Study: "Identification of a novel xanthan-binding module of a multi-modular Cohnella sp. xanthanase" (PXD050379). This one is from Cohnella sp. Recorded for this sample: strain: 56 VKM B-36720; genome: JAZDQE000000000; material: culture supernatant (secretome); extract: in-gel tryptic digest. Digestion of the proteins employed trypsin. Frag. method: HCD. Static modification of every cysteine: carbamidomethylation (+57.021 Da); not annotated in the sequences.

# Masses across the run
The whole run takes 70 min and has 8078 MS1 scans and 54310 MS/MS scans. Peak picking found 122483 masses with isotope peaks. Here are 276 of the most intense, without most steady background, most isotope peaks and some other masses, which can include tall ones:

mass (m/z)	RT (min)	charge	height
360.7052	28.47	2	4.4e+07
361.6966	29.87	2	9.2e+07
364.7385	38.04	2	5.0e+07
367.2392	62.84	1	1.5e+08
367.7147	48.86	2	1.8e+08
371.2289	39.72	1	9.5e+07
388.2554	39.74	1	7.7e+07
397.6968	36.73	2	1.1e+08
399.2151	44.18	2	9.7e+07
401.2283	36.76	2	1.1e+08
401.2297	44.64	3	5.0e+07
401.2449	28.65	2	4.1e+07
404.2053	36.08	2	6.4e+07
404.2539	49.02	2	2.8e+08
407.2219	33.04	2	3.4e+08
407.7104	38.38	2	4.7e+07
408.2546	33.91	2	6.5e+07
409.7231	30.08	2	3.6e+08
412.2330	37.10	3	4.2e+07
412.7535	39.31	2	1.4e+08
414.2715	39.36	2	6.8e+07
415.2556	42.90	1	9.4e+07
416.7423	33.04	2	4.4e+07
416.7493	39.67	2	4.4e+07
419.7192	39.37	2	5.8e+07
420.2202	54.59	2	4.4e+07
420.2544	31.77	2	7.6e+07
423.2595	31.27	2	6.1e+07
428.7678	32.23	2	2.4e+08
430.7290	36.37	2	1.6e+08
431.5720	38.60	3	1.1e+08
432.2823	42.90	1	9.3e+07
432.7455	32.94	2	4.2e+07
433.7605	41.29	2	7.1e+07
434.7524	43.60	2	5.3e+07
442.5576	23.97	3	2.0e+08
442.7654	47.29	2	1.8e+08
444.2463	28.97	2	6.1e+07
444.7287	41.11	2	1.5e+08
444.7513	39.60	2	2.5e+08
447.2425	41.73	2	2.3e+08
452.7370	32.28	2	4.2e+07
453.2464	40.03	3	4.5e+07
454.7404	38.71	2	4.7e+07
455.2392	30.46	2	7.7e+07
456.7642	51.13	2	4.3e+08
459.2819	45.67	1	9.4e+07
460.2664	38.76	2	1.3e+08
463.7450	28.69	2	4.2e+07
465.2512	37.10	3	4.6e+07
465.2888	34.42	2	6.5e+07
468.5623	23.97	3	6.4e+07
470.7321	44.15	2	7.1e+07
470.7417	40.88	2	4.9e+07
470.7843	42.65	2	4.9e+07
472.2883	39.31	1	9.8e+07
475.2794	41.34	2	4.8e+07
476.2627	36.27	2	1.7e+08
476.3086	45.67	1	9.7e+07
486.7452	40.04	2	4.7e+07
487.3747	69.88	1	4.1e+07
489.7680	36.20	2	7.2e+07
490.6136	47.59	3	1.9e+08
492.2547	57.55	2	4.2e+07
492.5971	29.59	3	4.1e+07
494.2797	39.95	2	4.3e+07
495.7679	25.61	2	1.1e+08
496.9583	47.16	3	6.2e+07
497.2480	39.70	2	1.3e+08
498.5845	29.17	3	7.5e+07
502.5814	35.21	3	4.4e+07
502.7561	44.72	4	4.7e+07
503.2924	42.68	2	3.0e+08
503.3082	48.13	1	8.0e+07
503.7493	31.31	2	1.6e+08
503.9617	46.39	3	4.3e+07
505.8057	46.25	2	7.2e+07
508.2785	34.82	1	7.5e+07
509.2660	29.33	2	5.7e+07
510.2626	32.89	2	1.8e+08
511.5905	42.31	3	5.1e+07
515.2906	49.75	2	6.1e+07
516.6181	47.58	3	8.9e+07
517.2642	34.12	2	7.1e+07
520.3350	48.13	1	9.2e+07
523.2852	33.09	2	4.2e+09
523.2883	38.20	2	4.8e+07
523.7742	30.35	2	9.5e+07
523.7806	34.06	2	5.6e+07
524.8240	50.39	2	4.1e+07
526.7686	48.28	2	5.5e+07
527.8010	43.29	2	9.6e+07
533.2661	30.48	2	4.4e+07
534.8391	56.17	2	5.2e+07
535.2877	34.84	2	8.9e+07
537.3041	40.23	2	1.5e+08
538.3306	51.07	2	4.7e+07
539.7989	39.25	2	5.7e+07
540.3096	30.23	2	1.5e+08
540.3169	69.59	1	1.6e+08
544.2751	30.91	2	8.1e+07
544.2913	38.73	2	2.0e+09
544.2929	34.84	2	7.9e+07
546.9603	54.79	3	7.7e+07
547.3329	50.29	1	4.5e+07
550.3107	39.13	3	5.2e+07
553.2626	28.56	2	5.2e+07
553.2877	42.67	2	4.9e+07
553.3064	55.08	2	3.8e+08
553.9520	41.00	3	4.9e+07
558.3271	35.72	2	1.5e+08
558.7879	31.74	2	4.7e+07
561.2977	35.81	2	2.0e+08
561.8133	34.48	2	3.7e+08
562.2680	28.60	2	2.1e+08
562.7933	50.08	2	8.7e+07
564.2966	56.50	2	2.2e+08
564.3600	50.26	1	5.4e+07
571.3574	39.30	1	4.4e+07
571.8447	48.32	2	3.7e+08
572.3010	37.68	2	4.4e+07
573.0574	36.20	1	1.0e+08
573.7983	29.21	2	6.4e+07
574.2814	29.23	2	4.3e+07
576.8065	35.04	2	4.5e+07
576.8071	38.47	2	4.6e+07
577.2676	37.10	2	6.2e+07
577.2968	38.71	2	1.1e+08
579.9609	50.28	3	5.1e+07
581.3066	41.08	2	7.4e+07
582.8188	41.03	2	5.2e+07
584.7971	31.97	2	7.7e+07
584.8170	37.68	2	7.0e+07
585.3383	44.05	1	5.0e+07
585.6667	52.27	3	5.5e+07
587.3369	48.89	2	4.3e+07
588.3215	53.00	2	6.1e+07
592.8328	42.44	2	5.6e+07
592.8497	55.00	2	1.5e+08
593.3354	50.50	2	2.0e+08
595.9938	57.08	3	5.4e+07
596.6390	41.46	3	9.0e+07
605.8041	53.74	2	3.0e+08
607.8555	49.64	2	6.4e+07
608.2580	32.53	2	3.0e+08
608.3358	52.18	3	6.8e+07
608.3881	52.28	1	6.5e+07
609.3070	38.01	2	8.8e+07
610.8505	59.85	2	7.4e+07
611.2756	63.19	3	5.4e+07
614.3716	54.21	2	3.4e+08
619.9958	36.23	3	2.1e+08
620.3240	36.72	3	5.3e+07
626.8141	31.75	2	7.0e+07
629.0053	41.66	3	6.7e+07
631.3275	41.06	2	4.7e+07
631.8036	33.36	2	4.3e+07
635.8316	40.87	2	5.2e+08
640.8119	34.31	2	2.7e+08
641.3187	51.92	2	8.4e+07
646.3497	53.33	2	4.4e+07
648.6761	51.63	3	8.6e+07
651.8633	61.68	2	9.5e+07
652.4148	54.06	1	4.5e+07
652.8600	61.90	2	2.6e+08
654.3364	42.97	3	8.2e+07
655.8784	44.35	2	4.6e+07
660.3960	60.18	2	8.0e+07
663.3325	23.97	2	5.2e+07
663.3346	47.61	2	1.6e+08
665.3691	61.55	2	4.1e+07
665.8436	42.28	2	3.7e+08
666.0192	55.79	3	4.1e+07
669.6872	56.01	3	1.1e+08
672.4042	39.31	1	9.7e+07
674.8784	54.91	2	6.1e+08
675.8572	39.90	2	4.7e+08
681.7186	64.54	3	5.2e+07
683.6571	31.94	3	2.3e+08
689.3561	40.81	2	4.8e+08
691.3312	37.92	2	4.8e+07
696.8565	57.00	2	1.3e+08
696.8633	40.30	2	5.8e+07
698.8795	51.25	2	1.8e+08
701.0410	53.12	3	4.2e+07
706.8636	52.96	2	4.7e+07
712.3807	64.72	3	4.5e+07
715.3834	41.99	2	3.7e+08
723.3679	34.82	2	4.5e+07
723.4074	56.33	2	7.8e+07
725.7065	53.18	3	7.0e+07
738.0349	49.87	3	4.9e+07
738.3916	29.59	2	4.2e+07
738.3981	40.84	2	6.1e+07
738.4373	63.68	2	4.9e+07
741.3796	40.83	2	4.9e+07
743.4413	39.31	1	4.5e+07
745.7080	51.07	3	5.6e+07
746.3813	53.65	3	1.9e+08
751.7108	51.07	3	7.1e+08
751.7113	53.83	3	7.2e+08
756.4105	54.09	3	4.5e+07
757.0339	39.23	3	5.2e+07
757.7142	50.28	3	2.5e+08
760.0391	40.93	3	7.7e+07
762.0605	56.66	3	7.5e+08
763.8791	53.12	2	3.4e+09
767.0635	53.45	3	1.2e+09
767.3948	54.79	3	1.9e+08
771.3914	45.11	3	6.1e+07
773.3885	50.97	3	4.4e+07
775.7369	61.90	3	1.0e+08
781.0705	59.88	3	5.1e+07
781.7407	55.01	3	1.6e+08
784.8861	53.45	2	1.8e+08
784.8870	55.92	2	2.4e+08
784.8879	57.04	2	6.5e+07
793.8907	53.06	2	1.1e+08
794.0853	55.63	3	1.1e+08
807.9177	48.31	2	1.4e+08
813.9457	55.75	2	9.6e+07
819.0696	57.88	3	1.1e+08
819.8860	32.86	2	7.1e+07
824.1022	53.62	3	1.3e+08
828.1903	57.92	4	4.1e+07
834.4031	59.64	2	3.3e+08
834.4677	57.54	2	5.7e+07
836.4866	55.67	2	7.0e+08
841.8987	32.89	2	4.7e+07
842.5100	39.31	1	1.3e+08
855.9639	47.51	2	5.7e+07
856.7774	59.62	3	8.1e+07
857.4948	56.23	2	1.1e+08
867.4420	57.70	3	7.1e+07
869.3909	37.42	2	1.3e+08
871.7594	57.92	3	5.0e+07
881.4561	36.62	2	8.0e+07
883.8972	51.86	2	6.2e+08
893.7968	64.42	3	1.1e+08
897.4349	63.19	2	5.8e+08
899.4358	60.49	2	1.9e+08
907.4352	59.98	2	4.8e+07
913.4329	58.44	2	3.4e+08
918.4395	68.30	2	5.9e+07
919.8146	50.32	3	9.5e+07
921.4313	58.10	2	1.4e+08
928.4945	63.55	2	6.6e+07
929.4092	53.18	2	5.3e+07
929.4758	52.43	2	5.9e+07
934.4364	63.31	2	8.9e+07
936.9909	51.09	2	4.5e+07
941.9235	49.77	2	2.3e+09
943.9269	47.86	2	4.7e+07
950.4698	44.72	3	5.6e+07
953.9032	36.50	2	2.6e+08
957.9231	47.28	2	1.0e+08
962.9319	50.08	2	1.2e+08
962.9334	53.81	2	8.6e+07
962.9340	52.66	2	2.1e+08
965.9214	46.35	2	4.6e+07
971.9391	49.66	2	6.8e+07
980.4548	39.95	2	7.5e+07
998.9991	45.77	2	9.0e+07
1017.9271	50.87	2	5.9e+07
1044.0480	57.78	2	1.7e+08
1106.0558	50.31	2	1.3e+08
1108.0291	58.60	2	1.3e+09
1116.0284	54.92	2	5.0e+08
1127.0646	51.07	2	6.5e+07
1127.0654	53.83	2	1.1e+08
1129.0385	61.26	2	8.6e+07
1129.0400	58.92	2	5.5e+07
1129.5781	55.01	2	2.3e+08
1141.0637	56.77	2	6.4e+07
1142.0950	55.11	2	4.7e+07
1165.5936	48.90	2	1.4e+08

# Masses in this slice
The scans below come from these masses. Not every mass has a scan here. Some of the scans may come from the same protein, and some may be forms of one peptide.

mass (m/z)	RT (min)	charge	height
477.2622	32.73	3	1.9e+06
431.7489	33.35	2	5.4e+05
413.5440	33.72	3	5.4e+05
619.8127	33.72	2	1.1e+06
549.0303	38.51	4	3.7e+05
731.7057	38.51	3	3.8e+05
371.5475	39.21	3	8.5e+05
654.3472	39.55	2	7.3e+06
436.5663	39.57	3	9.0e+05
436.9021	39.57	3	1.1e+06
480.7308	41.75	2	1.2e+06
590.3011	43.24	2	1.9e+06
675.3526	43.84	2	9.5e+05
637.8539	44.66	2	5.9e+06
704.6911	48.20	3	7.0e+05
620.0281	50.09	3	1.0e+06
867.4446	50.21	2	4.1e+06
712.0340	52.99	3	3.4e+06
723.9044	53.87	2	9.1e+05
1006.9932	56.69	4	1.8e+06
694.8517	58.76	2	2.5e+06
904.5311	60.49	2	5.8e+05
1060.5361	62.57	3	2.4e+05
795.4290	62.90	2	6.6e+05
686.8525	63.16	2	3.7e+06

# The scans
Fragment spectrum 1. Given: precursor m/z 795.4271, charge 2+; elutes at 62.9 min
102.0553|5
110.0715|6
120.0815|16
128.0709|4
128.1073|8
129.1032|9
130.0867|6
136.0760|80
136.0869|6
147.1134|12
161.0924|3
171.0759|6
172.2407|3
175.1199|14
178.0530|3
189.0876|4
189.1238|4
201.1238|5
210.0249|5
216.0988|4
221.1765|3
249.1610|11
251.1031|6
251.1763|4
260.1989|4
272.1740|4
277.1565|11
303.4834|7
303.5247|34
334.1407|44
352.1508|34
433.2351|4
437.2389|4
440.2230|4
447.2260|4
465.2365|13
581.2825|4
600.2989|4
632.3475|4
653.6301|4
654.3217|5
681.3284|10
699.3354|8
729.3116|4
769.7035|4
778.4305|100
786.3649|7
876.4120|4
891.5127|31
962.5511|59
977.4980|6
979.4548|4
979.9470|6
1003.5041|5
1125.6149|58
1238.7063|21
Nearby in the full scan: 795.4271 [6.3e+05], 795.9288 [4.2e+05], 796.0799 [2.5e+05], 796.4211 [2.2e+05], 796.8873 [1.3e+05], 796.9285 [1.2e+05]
Ranked matches:
1) TSYLYAIPMVLYR [0.99]
From: Acetate kinase (ackA, A0ABT6TI56, Cohnella hashimotonis)
Labelled peaks:
136.08 → imm(Y)
161.09 → a2
171.08 → b2-H2O
175.12 → y1
189.09 → b2
249.16 → int. YL-CO
251.10 → int. SY
277.16 → int. YL
334.14 → b3-H2O
352.15 → b3
437.24 → a4
447.23 → b4-H2O
465.24 → b4
681.33 → b6-H2O
699.34 → b6
778.43 → y6
891.51 → y7
962.55 → y8
1125.61 → y9
1238.71 → y10

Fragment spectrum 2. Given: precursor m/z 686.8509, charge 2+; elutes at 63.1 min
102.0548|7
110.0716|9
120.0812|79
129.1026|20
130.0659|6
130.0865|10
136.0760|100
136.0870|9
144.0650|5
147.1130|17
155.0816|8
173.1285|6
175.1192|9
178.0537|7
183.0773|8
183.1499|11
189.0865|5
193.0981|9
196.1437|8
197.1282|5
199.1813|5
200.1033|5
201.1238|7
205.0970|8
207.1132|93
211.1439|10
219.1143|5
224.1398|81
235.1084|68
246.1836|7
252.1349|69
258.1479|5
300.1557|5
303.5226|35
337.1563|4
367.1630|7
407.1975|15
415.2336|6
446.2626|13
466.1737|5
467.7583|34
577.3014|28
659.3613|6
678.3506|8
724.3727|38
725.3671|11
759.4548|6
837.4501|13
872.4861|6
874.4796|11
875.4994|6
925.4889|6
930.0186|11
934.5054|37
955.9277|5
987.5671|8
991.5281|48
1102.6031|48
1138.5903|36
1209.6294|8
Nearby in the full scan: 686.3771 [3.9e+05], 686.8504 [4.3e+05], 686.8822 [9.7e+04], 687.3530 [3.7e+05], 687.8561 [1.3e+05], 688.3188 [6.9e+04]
Ranked matches:
1) YAFGPLFGIMEK [0.90]
From: ATP synthase subunit b (atpF, A0ABT6TVM2, Cohnella hashimotonis)
Labelled peaks:
102.05 → imm(E)
120.08 → imm(F)
129.10 → y1-H2O
130.09 → y1-NH3
136.08 → imm(Y)
147.11 → y1
155.08 → int. GP
183.15 → int. PL-CO
205.10 → int. FG
207.11 → a2
211.14 → int. PL
219.11 → int. AF
235.11 → b2
258.15 → y2-H2O
407.20 → y3
415.23 → int. FGPL
467.76 → y8++
577.30 → y5
659.36 → int. PLFGIM
678.35 → prec-NH3++
724.37 → y6
837.45 → y7
934.51 → y8
991.53 → y9
1138.59 → y10
1209.63 → y11

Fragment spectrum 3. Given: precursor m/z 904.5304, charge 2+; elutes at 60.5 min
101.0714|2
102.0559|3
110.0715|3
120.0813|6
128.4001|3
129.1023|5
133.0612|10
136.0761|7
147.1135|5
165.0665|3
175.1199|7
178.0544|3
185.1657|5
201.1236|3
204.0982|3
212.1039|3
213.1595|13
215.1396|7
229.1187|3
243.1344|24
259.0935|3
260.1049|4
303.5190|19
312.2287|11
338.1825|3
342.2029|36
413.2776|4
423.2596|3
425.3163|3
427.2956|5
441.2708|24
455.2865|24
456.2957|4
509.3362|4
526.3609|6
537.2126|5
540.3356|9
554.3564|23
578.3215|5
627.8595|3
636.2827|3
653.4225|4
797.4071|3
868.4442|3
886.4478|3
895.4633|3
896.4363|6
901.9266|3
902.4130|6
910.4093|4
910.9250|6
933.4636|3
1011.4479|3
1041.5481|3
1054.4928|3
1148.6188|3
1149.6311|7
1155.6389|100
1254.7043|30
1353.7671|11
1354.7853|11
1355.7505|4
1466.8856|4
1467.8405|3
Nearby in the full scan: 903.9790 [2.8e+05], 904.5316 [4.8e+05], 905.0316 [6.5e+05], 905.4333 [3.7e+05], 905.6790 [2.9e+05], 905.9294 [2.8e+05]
Ranked matches:
1) VE(me)VLVVPTNEELLIAR [0.40]
From: Acetate kinase (ackA, A0ABT6TI56, Cohnella hashimotonis), if the peptide is right
Labelled peaks:
102.06 → imm(E)
175.12 → y1
185.17 → int. VL-CO
213.16 → int. VL
215.14 → a2
243.13 → b2
259.09 → int. EE
312.23 → int. VLV
342.20 → b3
427.30 → a4
455.29 → b4
526.36 → a5
554.36 → b5
578.32 → y10++
627.86 → y11++
653.42 → b6
1041.55 → y9-NH3
1155.64 → y10
1254.70 → y11
1353.77 → y12

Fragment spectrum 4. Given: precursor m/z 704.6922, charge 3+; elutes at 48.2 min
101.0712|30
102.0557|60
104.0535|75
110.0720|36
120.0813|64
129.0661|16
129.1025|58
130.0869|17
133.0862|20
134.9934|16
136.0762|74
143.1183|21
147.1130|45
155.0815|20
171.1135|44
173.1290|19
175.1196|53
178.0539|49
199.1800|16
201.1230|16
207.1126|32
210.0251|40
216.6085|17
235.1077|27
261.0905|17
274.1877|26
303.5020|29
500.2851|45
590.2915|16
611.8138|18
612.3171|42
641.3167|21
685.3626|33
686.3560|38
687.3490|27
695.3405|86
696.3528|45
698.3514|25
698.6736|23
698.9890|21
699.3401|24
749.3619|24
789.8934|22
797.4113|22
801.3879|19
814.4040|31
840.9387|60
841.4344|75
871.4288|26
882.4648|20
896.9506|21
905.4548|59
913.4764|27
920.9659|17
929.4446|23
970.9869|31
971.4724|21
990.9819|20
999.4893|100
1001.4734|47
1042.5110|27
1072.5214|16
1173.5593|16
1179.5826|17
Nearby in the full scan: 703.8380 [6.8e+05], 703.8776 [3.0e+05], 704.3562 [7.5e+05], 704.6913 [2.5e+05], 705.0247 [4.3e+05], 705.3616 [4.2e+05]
Ranked matches:
1) IGMESSILTHEVEGQPEVR isolated at M+1 [0.99]
From: Acetate kinase (ackA, A0ABT6TI56, Cohnella hashimotonis)
Labelled peaks:
101.07 → imm(Q)
102.06 → imm(E)
104.05 → imm(M)
110.07 → imm(H)
143.12 → a2
171.11 → b2
175.12 → y1
274.19 → y2
500.29 → y4
590.29 → y10++
685.36 → y6
698.35 → prec-H2O+++
698.67 → prec-NH3+++
797.41 → y14++
814.40 → y7
840.94 → y15++
841.43 → y15++ isotope
896.95 → y16-NH3++
905.45 → y16++
913.48 → y8
970.99 → y17++
990.98 → y18-NH3++
999.49 → y18++
1042.51 → y9
1179.58 → y10

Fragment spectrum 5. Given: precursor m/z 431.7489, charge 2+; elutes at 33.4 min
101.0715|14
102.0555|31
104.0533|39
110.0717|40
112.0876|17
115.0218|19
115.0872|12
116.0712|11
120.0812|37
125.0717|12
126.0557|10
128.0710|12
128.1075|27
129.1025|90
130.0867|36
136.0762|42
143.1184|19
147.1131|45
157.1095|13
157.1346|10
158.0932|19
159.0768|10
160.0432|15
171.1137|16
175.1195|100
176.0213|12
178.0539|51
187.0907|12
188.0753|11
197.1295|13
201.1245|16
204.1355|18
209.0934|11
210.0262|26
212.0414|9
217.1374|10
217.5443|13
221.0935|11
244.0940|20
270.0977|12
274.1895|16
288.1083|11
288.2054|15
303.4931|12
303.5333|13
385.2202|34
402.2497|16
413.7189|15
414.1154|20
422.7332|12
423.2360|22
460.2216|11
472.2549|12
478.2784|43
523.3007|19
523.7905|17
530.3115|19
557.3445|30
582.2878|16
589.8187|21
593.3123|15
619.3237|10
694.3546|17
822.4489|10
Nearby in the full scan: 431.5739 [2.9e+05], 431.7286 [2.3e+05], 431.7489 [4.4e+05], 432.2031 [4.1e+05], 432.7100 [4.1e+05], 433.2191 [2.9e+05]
Ranked matches: unidentified

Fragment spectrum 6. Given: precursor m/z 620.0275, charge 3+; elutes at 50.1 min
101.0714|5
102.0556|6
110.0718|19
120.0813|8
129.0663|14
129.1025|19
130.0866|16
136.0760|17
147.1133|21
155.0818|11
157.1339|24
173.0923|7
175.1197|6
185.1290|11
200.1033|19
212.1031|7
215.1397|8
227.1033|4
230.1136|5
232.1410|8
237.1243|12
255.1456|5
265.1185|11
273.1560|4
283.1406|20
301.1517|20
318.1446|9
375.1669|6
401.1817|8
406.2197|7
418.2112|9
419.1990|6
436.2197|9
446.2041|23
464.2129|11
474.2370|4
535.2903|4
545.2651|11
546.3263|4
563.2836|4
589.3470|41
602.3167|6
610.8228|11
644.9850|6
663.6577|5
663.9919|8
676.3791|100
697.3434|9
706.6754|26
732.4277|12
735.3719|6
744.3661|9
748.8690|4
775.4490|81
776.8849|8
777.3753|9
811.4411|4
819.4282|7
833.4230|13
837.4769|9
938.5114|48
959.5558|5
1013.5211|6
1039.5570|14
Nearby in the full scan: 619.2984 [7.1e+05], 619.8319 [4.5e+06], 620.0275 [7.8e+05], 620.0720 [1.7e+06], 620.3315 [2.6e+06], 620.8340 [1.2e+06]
Ranked matches:
1) AIASLKSEVGGLSVQIASK [0.90]
From: ATP synthase subunit b (atpF, A0ABT6TVM2, Cohnella hashimotonis)
Labelled peaks:
101.07 → imm(Q)
102.06 → imm(E)
129.10 → y1-H2O
130.09 → y1-NH3
147.11 → y1
157.13 → a2
185.13 → b2
546.33 → y5
732.43 → y7
837.48 → y17++
959.56 → y10
Probable co-eluting peptide: AGATYVSPFLGR/2 at m/z 619.83, with b2 129.07, y1 175.12, b3 200.10, y2 232.14, b4 301.15, b5 464.21, b6 563.28, y5 589.35, y6 676.38, y7 775.45, y8 938.51, y9 1039.56

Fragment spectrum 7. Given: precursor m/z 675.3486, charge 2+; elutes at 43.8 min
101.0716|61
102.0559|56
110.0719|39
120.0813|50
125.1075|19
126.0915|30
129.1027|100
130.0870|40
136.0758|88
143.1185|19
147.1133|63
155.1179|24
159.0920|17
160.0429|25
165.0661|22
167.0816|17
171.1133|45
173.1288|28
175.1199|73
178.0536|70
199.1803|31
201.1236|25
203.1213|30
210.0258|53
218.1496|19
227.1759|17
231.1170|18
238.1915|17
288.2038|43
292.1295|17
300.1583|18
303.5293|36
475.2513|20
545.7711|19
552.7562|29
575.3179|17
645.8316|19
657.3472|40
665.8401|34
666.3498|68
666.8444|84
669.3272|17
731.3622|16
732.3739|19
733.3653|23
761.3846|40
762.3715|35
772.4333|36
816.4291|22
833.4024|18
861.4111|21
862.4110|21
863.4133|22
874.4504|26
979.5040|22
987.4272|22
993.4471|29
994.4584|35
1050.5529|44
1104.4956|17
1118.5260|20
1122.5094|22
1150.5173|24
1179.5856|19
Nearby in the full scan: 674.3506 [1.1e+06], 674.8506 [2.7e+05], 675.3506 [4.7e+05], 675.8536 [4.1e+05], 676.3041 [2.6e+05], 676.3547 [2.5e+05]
Ranked matches:
1) (ac)-KEAYDIIEQAK [0.85]
From: ATP synthase subunit b (atpF, A0ABT6TVM2, Cohnella hashimotonis)
Labelled peaks:
101.07 → imm(Q)
102.06 → imm(E)
129.10 → y1-H2O
130.09 → y1-NH3
136.08 → imm(Y)
143.12 → a1
147.11 → y1
171.11 → b1
201.12 → y2-NH3
218.15 → y2
300.16 → b2
475.25 → y4
666.35 → prec-H2O++
666.84 → prec-NH3++
762.37 → b6
979.50 → y8
1050.55 → y9
1179.59 → y10

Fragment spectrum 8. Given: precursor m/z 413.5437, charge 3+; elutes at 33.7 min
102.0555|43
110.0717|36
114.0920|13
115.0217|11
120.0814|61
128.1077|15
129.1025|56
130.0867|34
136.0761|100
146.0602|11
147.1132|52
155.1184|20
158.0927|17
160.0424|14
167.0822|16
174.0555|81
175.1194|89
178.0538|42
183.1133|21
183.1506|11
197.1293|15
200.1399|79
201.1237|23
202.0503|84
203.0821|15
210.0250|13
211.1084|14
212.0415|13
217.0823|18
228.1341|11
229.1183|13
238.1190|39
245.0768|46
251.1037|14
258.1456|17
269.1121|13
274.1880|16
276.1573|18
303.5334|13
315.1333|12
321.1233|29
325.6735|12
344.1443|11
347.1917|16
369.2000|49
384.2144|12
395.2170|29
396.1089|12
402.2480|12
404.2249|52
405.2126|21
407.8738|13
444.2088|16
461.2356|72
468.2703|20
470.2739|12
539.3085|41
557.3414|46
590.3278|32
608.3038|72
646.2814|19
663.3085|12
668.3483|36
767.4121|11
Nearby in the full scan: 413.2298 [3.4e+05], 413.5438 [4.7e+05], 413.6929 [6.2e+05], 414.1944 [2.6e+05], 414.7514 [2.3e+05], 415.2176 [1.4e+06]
Ranked matches:
1) NIDEVQ(deam)AVGHR [0.99]
From: Acetate kinase (ackA, A0ABT6TI56, Cohnella hashimotonis)
Labelled peaks:
102.06 → imm(E)
110.07 → imm(H)
158.09 → y1-NH3
175.12 → y1
200.14 → a2
211.11 → b2-NH3
228.13 → b2
344.14 → int. DEV
369.20 → y3
384.21 → y7++
407.87 → prec-NH3+++
468.27 → y4
539.31 → y5
668.35 → y6
767.41 → y7

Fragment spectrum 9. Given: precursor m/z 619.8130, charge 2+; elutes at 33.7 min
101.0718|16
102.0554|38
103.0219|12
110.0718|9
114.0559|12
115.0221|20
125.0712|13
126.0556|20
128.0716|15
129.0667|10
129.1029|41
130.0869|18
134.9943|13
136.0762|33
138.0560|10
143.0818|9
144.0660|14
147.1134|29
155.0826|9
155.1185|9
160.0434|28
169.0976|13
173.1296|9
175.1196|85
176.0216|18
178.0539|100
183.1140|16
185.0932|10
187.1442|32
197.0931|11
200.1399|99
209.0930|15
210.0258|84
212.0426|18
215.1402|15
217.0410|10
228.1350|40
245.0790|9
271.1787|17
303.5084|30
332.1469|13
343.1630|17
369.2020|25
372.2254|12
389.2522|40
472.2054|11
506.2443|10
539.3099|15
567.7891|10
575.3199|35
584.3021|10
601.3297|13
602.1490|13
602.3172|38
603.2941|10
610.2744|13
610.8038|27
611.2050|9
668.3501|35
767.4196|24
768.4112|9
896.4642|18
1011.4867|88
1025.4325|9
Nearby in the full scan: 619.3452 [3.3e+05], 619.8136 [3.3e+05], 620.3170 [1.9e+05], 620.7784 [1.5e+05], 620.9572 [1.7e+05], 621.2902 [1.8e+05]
Same neutral mass as scan 8, in a different charge state and at about the same time. The peaks in common include scan 8's b2, y1, y3, y5, y6 and y7.
Ranked matches:
1) NIDEVQ(deam)AVGHR [0.99]
From: Acetate kinase (ackA, A0ABT6TI56, Cohnella hashimotonis)
Labelled peaks:
102.06 → imm(E)
110.07 → imm(H)
175.12 → y1
200.14 → a2
228.14 → b2
343.16 → b3
369.20 → y3
472.21 → b4
506.24 → y9++
539.31 → y5
610.80 → prec-H2O++
668.35 → y6
767.42 → y7
896.46 → y8
1011.49 → y9

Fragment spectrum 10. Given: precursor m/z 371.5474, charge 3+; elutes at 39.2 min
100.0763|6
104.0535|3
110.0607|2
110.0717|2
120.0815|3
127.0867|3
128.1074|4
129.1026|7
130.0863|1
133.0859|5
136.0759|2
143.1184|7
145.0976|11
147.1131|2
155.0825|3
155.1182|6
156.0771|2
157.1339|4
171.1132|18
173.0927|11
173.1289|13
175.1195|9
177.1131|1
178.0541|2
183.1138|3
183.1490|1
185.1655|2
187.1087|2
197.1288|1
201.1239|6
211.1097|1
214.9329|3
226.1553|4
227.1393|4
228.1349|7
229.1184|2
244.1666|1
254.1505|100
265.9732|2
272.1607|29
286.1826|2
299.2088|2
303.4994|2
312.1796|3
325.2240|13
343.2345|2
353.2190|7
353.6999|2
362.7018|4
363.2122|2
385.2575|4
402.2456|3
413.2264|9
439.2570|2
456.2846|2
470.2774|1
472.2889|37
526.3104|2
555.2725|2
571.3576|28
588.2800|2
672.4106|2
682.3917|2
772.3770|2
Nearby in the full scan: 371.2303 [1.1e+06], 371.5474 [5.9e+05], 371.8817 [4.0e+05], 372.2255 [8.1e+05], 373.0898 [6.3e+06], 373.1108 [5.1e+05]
Ranked matches:
1) KVLDMLTHR [0.90]
From: Acetate kinase (ackA, A0ABT6TI56, Cohnella hashimotonis)
Labelled peaks:
104.05 → imm(M)
110.07 → imm(H)
175.12 → y1
312.18 → y2
413.23 → y3
439.26 → b4-NH3
456.28 → b4
526.31 → y4
682.39 → b6-H2O
772.38 → y6

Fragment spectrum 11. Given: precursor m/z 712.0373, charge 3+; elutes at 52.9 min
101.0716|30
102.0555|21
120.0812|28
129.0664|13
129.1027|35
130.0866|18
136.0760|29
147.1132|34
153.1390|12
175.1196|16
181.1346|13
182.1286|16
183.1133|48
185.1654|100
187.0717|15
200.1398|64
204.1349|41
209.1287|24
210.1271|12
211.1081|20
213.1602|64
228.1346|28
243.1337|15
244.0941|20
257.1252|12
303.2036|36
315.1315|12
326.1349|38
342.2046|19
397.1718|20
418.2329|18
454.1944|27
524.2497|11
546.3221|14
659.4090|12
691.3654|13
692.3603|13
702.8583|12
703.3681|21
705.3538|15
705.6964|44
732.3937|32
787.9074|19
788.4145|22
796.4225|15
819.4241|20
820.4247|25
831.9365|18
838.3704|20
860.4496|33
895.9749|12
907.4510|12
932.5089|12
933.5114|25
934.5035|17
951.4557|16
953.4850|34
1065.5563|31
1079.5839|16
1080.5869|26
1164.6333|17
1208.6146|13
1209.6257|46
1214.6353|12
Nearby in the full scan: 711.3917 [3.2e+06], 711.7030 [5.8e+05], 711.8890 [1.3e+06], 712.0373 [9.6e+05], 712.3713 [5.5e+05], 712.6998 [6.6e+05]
Ranked matches:
1) QVDAGAQGELVDQYLKDVGK isolated at M+1 [0.99]
From: ATP synthase subunit b (atpF, A0ABT6TVM2, Cohnella hashimotonis)
Labelled peaks:
101.07 → a1
102.06 → imm(E)
129.07 → int. AG
129.10 → y1-H2O
130.09 → y1-NH3
136.08 → imm(Y)
147.11 → y1
185.17 → int. LV-CO
187.07 → int. DA
200.14 → a2
204.13 → y2
210.13 → b2-H2O
211.11 → b2-NH3
213.16 → int. LV
228.13 → b2
243.13 → int. EL
244.09 → int. DQ
257.13 → int. GAQ
303.20 → y3
315.13 → int. QGE
326.13 → b3-NH3
342.20 → int. ELV
397.17 → b4-NH3
418.23 → y4
454.19 → b5-NH3
524.25 → b6-H2O
546.32 → y5
659.41 → y6
705.70 → prec-H2O+++
732.39 → y13++
787.91 → y14-NH3++
788.41 → y14-NH3++ isotope
796.42 → y14++
831.94 → y15++
838.37 → b9-H2O
860.45 → y16++
895.97 → y17++
907.45 → b17-NH3++
932.51 → y8-H2O
933.51 → y8-NH3
951.46 → b10-H2O
953.49 → y18++
1065.56 → y9
1164.63 → y10

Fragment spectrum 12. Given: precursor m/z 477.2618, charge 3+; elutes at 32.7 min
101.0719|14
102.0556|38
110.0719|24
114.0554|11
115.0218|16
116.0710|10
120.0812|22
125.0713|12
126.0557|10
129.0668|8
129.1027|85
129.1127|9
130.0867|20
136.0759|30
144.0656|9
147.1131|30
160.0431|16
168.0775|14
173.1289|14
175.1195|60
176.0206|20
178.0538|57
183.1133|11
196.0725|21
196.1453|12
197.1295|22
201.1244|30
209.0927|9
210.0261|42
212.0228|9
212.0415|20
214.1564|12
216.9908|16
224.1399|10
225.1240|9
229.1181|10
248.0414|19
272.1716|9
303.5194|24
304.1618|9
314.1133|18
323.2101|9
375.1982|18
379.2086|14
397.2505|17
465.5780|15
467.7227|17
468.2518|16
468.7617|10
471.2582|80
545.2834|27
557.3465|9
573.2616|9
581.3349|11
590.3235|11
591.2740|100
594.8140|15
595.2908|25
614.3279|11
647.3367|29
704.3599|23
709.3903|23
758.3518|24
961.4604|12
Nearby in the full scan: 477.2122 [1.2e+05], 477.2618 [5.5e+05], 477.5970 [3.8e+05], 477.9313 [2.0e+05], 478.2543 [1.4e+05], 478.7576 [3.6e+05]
Ranked matches:
1) QLVKEQIDTAER [0.99]
From: ATP synthase subunit b (atpF, A0ABT6TVM2, Cohnella hashimotonis)
Labelled peaks:
101.07 → a1
102.06 → imm(E)
129.11 → imm(R)
175.12 → y1
214.16 → a2
224.14 → b2-H2O
225.12 → b2-NH3
304.16 → y2
323.21 → b3-H2O
375.20 → y3
468.76 → b8-H2O++
471.26 → prec-H2O+++
545.28 → y9++
573.26 → y5-H2O
581.33 → b5-NH3
591.27 → y5
594.81 → y10++
704.36 → y6
709.39 → b6-NH3
961.46 → y8

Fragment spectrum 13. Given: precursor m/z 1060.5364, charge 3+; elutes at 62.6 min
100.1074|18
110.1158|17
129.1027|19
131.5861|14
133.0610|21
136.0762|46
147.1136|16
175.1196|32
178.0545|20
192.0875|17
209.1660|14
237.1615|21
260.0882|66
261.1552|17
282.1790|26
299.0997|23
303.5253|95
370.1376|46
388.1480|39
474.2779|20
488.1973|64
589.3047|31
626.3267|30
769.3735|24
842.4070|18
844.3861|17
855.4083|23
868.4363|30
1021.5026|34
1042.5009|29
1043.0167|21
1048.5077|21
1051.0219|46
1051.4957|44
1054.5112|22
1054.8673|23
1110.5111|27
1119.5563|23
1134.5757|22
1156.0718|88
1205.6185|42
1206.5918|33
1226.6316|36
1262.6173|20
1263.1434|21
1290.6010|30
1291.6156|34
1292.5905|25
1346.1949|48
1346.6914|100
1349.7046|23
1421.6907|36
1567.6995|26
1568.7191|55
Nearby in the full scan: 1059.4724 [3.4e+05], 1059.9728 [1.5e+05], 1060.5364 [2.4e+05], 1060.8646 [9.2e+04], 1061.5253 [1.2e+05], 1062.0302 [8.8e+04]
Ranked matches:
1) SGDLDPAIVPYAMNKEELTLSEVNSMLNK isolated at M+1 [0.90]
From: Acetate kinase (ackA, A0ABT6TI56, Cohnella hashimotonis)
Labelled peaks:
129.10 → y1-H2O
136.08 → imm(Y)
147.11 → y1
260.09 → b3
261.16 → y2
488.20 → b5
769.37 → b8
842.41 → b16-H2O++
868.44 → b9
1021.50 → y9
1054.51 → prec-NH3+++
1134.58 → y10
1156.07 → y20++
1205.62 → y21++
1346.19 → y24++
1346.69 → y24++ isotope

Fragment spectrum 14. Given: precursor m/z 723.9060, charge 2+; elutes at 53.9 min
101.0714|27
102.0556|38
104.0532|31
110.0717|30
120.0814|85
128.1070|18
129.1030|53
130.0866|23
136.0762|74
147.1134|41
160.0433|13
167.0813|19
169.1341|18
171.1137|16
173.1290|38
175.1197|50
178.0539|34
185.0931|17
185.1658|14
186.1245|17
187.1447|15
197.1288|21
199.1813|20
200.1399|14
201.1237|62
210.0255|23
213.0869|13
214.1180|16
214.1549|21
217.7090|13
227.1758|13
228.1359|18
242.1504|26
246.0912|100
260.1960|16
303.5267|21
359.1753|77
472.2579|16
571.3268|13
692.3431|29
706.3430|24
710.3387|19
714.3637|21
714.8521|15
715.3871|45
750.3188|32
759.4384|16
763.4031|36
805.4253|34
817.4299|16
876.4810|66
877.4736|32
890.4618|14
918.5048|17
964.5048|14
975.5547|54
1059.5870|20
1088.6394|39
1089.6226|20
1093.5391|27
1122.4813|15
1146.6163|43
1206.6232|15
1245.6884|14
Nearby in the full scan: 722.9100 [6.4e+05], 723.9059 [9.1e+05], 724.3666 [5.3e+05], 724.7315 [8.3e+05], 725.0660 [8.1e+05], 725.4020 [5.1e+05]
Ranked matches:
1) MNILVINAGSSSLK [0.99]
From: a variant or close relative of Acetate kinase (ackA, A0ABT6TI56, Cohnella hashimotonis)
Labelled peaks:
104.05 → imm(M)
129.10 → y1-H2O
130.09 → y1-NH3
147.11 → y1
246.09 → b2
260.20 → y2
359.18 → b3
472.26 → b4
571.33 → b5
715.39 → prec-NH3++
763.40 → y8
876.48 → y9
975.55 → y10
1088.64 → y11

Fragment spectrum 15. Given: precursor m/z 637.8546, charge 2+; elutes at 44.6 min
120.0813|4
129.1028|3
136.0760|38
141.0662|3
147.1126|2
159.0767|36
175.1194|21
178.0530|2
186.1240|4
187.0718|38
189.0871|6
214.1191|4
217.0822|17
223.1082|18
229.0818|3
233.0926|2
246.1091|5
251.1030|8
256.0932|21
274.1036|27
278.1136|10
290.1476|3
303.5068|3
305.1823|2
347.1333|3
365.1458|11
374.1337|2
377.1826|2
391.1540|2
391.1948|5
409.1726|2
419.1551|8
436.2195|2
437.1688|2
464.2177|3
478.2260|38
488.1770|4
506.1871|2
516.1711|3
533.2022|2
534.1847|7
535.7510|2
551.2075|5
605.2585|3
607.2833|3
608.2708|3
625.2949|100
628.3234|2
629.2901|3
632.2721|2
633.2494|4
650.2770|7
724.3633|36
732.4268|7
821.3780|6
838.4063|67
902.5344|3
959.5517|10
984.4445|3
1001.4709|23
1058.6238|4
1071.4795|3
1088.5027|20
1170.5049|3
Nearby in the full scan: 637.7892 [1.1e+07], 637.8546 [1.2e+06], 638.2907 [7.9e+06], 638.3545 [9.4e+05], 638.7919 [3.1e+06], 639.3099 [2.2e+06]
Compared with scan 6, the neutral mass is about 583.37 Da lighter. The peaks in common include scan 6's y1, y7 and y10.
Ranked matches:
1) SEVGGLSVQIASK [0.90]
From: ATP synthase subunit b (atpF, A0ABT6TVM2, Cohnella hashimotonis)
Labelled peaks:
129.10 → y1-H2O
147.11 → y1
189.09 → a2
217.08 → b2
305.18 → y3
732.43 → y7
902.53 → y9
959.55 → y10
1058.62 → y11

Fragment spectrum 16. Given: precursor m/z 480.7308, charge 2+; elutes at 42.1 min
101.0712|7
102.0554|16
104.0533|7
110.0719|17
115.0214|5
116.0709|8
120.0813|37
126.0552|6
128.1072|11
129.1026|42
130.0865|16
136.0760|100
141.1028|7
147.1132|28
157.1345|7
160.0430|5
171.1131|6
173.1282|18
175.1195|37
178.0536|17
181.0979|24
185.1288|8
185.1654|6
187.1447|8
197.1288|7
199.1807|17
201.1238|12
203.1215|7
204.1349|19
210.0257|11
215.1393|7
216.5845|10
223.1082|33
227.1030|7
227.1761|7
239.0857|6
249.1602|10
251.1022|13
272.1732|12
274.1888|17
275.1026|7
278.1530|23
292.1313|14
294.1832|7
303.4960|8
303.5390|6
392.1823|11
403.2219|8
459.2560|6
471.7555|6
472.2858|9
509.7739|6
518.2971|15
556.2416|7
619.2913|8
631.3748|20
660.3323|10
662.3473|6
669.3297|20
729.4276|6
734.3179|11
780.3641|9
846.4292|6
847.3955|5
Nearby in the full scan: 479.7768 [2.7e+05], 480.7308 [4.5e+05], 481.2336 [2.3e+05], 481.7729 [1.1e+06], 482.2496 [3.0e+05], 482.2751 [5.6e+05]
Ranked matches:
1) YQLYDMK [0.50]
From: Acetate kinase (ackA, A0ABT6TI56, Cohnella hashimotonis), if the peptide is right
Labelled peaks:
101.07 → imm(Q)
104.05 → imm(M)
129.10 → y1-H2O
130.09 → y1-NH3
136.08 → imm(Y)
147.11 → y1
275.10 → b2-NH3
278.15 → y2
292.13 → b2
392.18 → int. LYD
556.24 → y4
669.33 → y5
780.36 → y6-NH3

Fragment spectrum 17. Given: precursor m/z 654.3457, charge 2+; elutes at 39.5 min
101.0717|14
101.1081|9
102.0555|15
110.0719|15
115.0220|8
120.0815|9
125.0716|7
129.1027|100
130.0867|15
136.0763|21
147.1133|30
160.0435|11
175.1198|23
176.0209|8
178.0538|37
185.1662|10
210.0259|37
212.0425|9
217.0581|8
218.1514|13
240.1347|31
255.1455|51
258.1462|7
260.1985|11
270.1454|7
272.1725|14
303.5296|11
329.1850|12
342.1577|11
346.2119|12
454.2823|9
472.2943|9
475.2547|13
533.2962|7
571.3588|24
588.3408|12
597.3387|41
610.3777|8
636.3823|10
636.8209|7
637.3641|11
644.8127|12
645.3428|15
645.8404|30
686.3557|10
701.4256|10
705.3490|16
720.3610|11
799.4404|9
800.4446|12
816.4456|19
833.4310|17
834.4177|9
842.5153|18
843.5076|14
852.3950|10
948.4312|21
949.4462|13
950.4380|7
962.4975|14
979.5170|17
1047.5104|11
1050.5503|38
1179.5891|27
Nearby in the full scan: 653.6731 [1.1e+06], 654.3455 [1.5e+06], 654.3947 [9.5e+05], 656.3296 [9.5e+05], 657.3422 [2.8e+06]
Compared with scan 7, this peptide measures about 42.01 Da lighter. Shared peaks include scan 7's y1, y2, y4, y8, y9 and y10. Shifted by that mass: scan 7's b2 to 258.15, b6 to 720.36.
Ranked matches:
1) KEAYDIIEQAK [0.99]
From: ATP synthase subunit b (atpF, A0ABT6TVM2, Cohnella hashimotonis)
Labelled peaks:
101.07 → imm(Q)
101.11 → a1
102.06 → imm(E)
129.10 → y1-H2O
130.09 → y1-NH3
136.08 → imm(Y)
147.11 → y1
218.15 → y2
240.13 → b2-H2O
258.15 → b2
329.19 → b3
346.21 → y3
475.25 → y4
588.34 → y5
645.34 → prec-H2O++
645.84 → prec-NH3++
701.43 → y6
720.36 → b6
799.44 → y7-NH3
816.45 → y7
833.43 → b7
962.50 → b8
979.52 → y8
1050.55 → y9
1179.59 → y10

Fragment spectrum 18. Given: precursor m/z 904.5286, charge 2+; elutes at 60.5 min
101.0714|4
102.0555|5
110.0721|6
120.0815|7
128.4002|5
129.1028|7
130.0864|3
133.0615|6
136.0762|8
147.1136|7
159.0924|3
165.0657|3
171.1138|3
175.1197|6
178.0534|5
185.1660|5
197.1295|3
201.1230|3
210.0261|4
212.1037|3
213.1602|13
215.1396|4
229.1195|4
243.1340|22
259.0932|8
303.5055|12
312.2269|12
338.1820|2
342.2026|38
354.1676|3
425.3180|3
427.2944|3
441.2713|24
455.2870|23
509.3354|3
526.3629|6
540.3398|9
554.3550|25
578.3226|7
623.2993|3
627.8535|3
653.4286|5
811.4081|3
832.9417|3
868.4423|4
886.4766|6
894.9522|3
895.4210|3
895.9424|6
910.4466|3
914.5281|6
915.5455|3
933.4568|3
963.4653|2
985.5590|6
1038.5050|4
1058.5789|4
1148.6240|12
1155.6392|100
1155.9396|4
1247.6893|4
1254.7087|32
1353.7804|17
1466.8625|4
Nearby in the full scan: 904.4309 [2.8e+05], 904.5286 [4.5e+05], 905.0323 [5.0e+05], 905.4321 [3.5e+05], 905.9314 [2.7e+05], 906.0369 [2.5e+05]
Ranked matches:
1) VE(me)VLVVPTNEELLIAR [0.40]
From: Acetate kinase (ackA, A0ABT6TI56, Cohnella hashimotonis), if the peptide is right
Labelled peaks:
102.06 → imm(E)
175.12 → y1
185.17 → int. VL-CO
197.13 → int. VP
213.16 → int. VL
215.14 → a2
243.13 → b2
259.09 → int. EE
312.23 → int. VLV
342.20 → b3
427.29 → a4
455.29 → b4
526.36 → a5
554.36 → b5
578.32 → y10++
627.85 → y11++
653.43 → b6
1058.58 → y9
1155.64 → y10
1254.71 → y11
1353.78 → y12
1466.86 → y13

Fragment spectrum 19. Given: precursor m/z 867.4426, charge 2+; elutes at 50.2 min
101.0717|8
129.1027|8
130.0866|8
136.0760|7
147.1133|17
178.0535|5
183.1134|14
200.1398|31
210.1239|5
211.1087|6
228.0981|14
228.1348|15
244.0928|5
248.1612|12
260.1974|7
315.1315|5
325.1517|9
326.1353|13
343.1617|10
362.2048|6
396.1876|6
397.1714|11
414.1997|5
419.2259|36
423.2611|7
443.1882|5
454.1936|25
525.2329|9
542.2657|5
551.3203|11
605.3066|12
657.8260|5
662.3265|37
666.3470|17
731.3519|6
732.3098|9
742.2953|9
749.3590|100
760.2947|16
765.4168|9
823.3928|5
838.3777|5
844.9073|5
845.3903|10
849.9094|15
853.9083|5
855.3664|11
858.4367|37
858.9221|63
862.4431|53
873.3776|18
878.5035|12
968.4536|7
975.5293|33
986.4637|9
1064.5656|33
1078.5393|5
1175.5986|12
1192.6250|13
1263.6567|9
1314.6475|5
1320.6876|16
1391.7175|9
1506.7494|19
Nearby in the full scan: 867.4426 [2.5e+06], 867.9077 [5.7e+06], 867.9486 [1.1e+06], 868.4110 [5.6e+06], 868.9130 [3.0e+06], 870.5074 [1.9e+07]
Ranked matches:
1) QVDAGAQGELVDQYLK [0.99]
From: ATP synthase subunit b (atpF, A0ABT6TVM2, Cohnella hashimotonis)
Labelled peaks:
101.07 → a1
129.10 → y1-H2O
130.09 → y1-NH3
136.08 → imm(Y)
147.11 → y1
200.14 → a2
210.12 → b2-H2O
211.11 → b2-NH3
228.13 → b2
244.09 → int. DQ
260.20 → y2
315.13 → int. QGE
325.15 → b3-H2O
326.14 → b3-NH3
343.16 → b3
396.19 → b4-H2O
397.17 → b4-NH3
414.20 → b4
423.26 → y3
454.19 → b5-NH3
525.23 → b6-NH3
551.32 → y4
666.35 → y5
765.42 → y6
838.38 → b9-H2O
858.44 → prec-H2O++
858.92 → prec-NH3++
878.50 → y7
1064.57 → y9
1175.60 → y10-NH3
1192.63 → y10
1263.66 → y11
1320.69 → y12
1391.72 → y13
1506.75 → y14

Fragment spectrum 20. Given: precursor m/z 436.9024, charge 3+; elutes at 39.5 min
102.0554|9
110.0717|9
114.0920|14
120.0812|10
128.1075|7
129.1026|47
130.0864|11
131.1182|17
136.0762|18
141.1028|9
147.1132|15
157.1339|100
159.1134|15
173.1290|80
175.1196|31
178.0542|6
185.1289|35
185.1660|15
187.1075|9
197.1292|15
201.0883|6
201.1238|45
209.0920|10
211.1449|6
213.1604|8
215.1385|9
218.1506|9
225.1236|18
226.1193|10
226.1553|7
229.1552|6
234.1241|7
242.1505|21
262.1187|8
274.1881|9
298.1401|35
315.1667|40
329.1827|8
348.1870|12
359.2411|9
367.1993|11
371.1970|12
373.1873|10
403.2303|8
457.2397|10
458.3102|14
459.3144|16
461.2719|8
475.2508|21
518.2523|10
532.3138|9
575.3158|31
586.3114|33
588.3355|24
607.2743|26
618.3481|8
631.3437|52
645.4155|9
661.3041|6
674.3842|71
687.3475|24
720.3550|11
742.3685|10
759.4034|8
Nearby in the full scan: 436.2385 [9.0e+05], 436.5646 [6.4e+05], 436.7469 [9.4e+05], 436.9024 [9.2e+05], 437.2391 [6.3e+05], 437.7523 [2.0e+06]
Ranked matches:
1) KEAYDIIEQAK isolated at M+1 [0.99]
From: ATP synthase subunit b (atpF, A0ABT6TVM2, Cohnella hashimotonis)
Labelled peaks:
102.06 → imm(E)
129.10 → y1-H2O
130.09 → y1-NH3
136.08 → imm(Y)
147.11 → y1
201.12 → y2-NH3
218.15 → y2
329.18 → b3
457.24 → y4-H2O
475.25 → y4
588.34 → y5
607.27 → b5
720.36 → b6

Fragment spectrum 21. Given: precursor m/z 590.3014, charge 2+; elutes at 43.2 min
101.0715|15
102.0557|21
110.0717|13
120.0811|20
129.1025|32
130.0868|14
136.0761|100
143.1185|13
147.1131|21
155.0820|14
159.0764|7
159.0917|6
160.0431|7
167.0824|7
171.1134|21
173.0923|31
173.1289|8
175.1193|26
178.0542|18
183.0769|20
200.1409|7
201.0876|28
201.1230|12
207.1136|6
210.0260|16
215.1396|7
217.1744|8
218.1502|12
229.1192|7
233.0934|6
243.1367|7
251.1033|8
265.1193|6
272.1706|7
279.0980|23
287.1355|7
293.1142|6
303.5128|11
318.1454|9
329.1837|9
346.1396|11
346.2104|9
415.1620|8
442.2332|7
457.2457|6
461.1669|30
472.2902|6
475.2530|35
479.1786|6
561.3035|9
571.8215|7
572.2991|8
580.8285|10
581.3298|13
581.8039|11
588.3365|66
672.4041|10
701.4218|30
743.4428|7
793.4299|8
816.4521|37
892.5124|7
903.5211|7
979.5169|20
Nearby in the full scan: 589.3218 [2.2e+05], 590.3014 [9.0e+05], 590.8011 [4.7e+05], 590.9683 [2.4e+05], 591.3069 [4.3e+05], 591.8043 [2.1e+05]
Compared with scan 17, this peptide measures about 128.09 Da lighter. The peaks in common include scan 17's y1, y2, y3, y4, y5, y6, y7 and y8.
Ranked matches:
1) EAYDIIEQAK [0.99]
From: ATP synthase subunit b (atpF, A0ABT6TVM2, Cohnella hashimotonis)
Labelled peaks:
101.07 → imm(Q)
102.06 → a1
129.10 → y1-H2O
130.09 → y1-NH3
136.08 → imm(Y)
147.11 → y1
173.09 → a2
183.08 → b2-H2O
200.14 → y2-H2O
201.09 → b2
201.12 → y2-NH3
215.14 → int. IE-CO
218.15 → y2
229.12 → int. DI
243.14 → int. IE
251.10 → int. YD-CO
279.10 → int. YD
329.18 → y3-NH3
346.14 → b3-H2O
346.21 → y3
442.23 → int. IEQA
457.25 → y4-H2O
461.17 → b4-H2O
475.25 → y4
479.18 → b4
588.34 → y5
701.42 → y6
816.45 → y7
979.52 → y8

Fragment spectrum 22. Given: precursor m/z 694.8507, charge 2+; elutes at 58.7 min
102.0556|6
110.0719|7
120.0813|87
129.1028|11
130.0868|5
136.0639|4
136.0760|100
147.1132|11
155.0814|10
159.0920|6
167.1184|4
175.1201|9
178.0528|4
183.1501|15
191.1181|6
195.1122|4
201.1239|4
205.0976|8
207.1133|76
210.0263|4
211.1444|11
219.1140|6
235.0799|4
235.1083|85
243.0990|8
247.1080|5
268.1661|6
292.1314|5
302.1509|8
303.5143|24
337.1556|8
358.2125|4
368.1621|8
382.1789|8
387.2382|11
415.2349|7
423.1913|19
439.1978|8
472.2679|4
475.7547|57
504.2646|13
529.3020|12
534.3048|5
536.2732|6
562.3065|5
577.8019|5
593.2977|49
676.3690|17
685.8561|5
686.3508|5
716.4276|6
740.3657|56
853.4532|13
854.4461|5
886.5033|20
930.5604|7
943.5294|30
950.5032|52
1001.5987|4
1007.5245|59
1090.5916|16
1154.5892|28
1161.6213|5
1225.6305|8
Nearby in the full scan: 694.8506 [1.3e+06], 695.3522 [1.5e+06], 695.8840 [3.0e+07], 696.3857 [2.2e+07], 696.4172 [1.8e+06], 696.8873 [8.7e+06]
Relative to scan 2, this peptide measures about 16.00 Da heavier. The peaks in common include scan 2's b2 and y1. Moved by the same mass: scan 2's y3 to 423.19, y5 to 593.30, y6 to 740.37, y7 to 853.45, y8 to 950.50.
Ranked matches:
1) YAFGPLFGIM(ox)EK [0.99]
From: ATP synthase subunit b (atpF, A0ABT6TVM2, Cohnella hashimotonis)
Labelled peaks:
102.06 → imm(E)
120.08 → imm(F)
129.10 → y1-H2O
130.09 → y1-NH3
136.08 → imm(Y)
147.11 → y1
155.08 → int. GP
183.15 → int. PL-CO
191.12 → int. AF-CO
205.10 → int. FG
207.11 → a2
211.14 → int. PL
219.11 → int. AF
235.11 → b2
268.17 → int. GPL
302.15 → int. FGP
358.21 → int. PLF
382.18 → b3
415.23 → int. FGPL
423.19 → y3
439.20 → b4
472.27 → y9-CH4SO++
475.75 → y8++
504.26 → y9++
529.30 → y5-CH4SO
536.27 → y4
577.80 → y10++
593.30 → y5
676.37 → y6-CH4SO
740.37 → y6
853.45 → y7
886.50 → y8-CH4SO
943.53 → y9-CH4SO
950.50 → y8
1007.52 → y9
1090.59 → y10-CH4SO
1154.59 → y10
1225.63 → y11

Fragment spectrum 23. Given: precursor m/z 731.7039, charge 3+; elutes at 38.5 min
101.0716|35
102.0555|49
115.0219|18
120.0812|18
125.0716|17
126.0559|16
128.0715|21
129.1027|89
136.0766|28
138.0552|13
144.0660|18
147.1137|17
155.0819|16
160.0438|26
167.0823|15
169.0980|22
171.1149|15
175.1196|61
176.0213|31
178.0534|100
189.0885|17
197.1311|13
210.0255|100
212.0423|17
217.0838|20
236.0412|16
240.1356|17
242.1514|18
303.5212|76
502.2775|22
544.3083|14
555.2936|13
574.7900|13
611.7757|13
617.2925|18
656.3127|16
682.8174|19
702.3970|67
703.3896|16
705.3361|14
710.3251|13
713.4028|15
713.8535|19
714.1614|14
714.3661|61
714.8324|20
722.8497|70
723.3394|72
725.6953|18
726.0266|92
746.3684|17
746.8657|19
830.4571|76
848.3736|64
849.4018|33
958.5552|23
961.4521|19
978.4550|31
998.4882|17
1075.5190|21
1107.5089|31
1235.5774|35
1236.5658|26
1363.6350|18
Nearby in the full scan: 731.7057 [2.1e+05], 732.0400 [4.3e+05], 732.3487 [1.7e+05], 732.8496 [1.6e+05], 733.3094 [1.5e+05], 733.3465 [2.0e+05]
Ranked matches:
1) SESERFLEEQKQSLQQAR [0.99]
From: ATP synthase subunit b (atpF, A0ABT6TVM2, Cohnella hashimotonis)
Labelled peaks:
101.07 → imm(Q)
102.06 → imm(E)
120.08 → imm(F)
175.12 → y1
189.09 → a2
217.08 → b2
502.28 → y4
702.40 → y6
725.70 → prec-H2O+++
726.03 → prec-NH3+++
746.37 → b12++
746.87 → b12++ isotope
830.46 → y7
849.40 → b7
958.56 → y8
961.45 → b8-NH3
978.46 → b8
1107.51 → b9
1235.58 → b10
1363.64 → b11

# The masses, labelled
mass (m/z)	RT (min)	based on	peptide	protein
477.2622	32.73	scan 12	QLVKEQIDTAER	atpF
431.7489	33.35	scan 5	not assigned	-
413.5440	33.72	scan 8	NIDEVQ(deam)AVGHR	ackA
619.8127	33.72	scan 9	NIDEVQ(deam)AVGHR	ackA
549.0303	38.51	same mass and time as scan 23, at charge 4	SESERFLEEQKQSLQQAR	atpF
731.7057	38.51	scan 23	SESERFLEEQKQSLQQAR	atpF
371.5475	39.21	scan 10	KVLDMLTHR	ackA
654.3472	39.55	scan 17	KEAYDIIEQAK	atpF
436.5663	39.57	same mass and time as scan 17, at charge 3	KEAYDIIEQAK	atpF
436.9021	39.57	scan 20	KEAYDIIEQAK isolated at M+1	atpF
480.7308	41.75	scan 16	YQLYDMK (uncertain)	ackA, if the peptide is right
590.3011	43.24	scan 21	EAYDIIEQAK	atpF
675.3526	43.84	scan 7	(ac)-KEAYDIIEQAK	atpF
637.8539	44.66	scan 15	SEVGGLSVQIASK	atpF
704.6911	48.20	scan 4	IGMESSILTHEVEGQPEVR isolated at M+1	ackA
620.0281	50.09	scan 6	AIASLKSEVGGLSVQIASK	atpF
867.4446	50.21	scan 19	QVDAGAQGELVDQYLK	atpF
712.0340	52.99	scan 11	QVDAGAQGELVDQYLKDVGK isolated at M+1	atpF
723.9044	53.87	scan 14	MNILVINAGSSSLK	a variant or close relative of ackA
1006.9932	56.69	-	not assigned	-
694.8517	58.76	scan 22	YAFGPLFGIM(ox)EK	atpF
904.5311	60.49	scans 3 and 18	VE(me)VLVVPTNEELLIAR (only a guess)	ackA, if the peptide is right
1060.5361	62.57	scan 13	SGDLDPAIVPYAMNKEELTLSEVNSMLNK isolated at M+1	ackA
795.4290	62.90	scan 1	TSYLYAIPMVLYR	ackA
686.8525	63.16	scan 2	YAFGPLFGIMEK	atpF

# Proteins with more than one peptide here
- Scans 1, 4, 8, 9, 10, 13 and 14: 6 peptides of Acetate kinase (ackA, A0ABT6TI56, Cohnella hashimotonis) or of its close relatives. Scans 3, 16 and 18 may belong here too.
- Scans 2, 6, 7, 11, 12, 15, 17, 19, 20, 21, 22 and 23: 9 peptides of ATP synthase subunit b (atpF, A0ABT6TVM2, Cohnella hashimotonis). These scans cover residues 25-36, 39-50, 53-81, 117-135 and 140-159 of its 161 residues.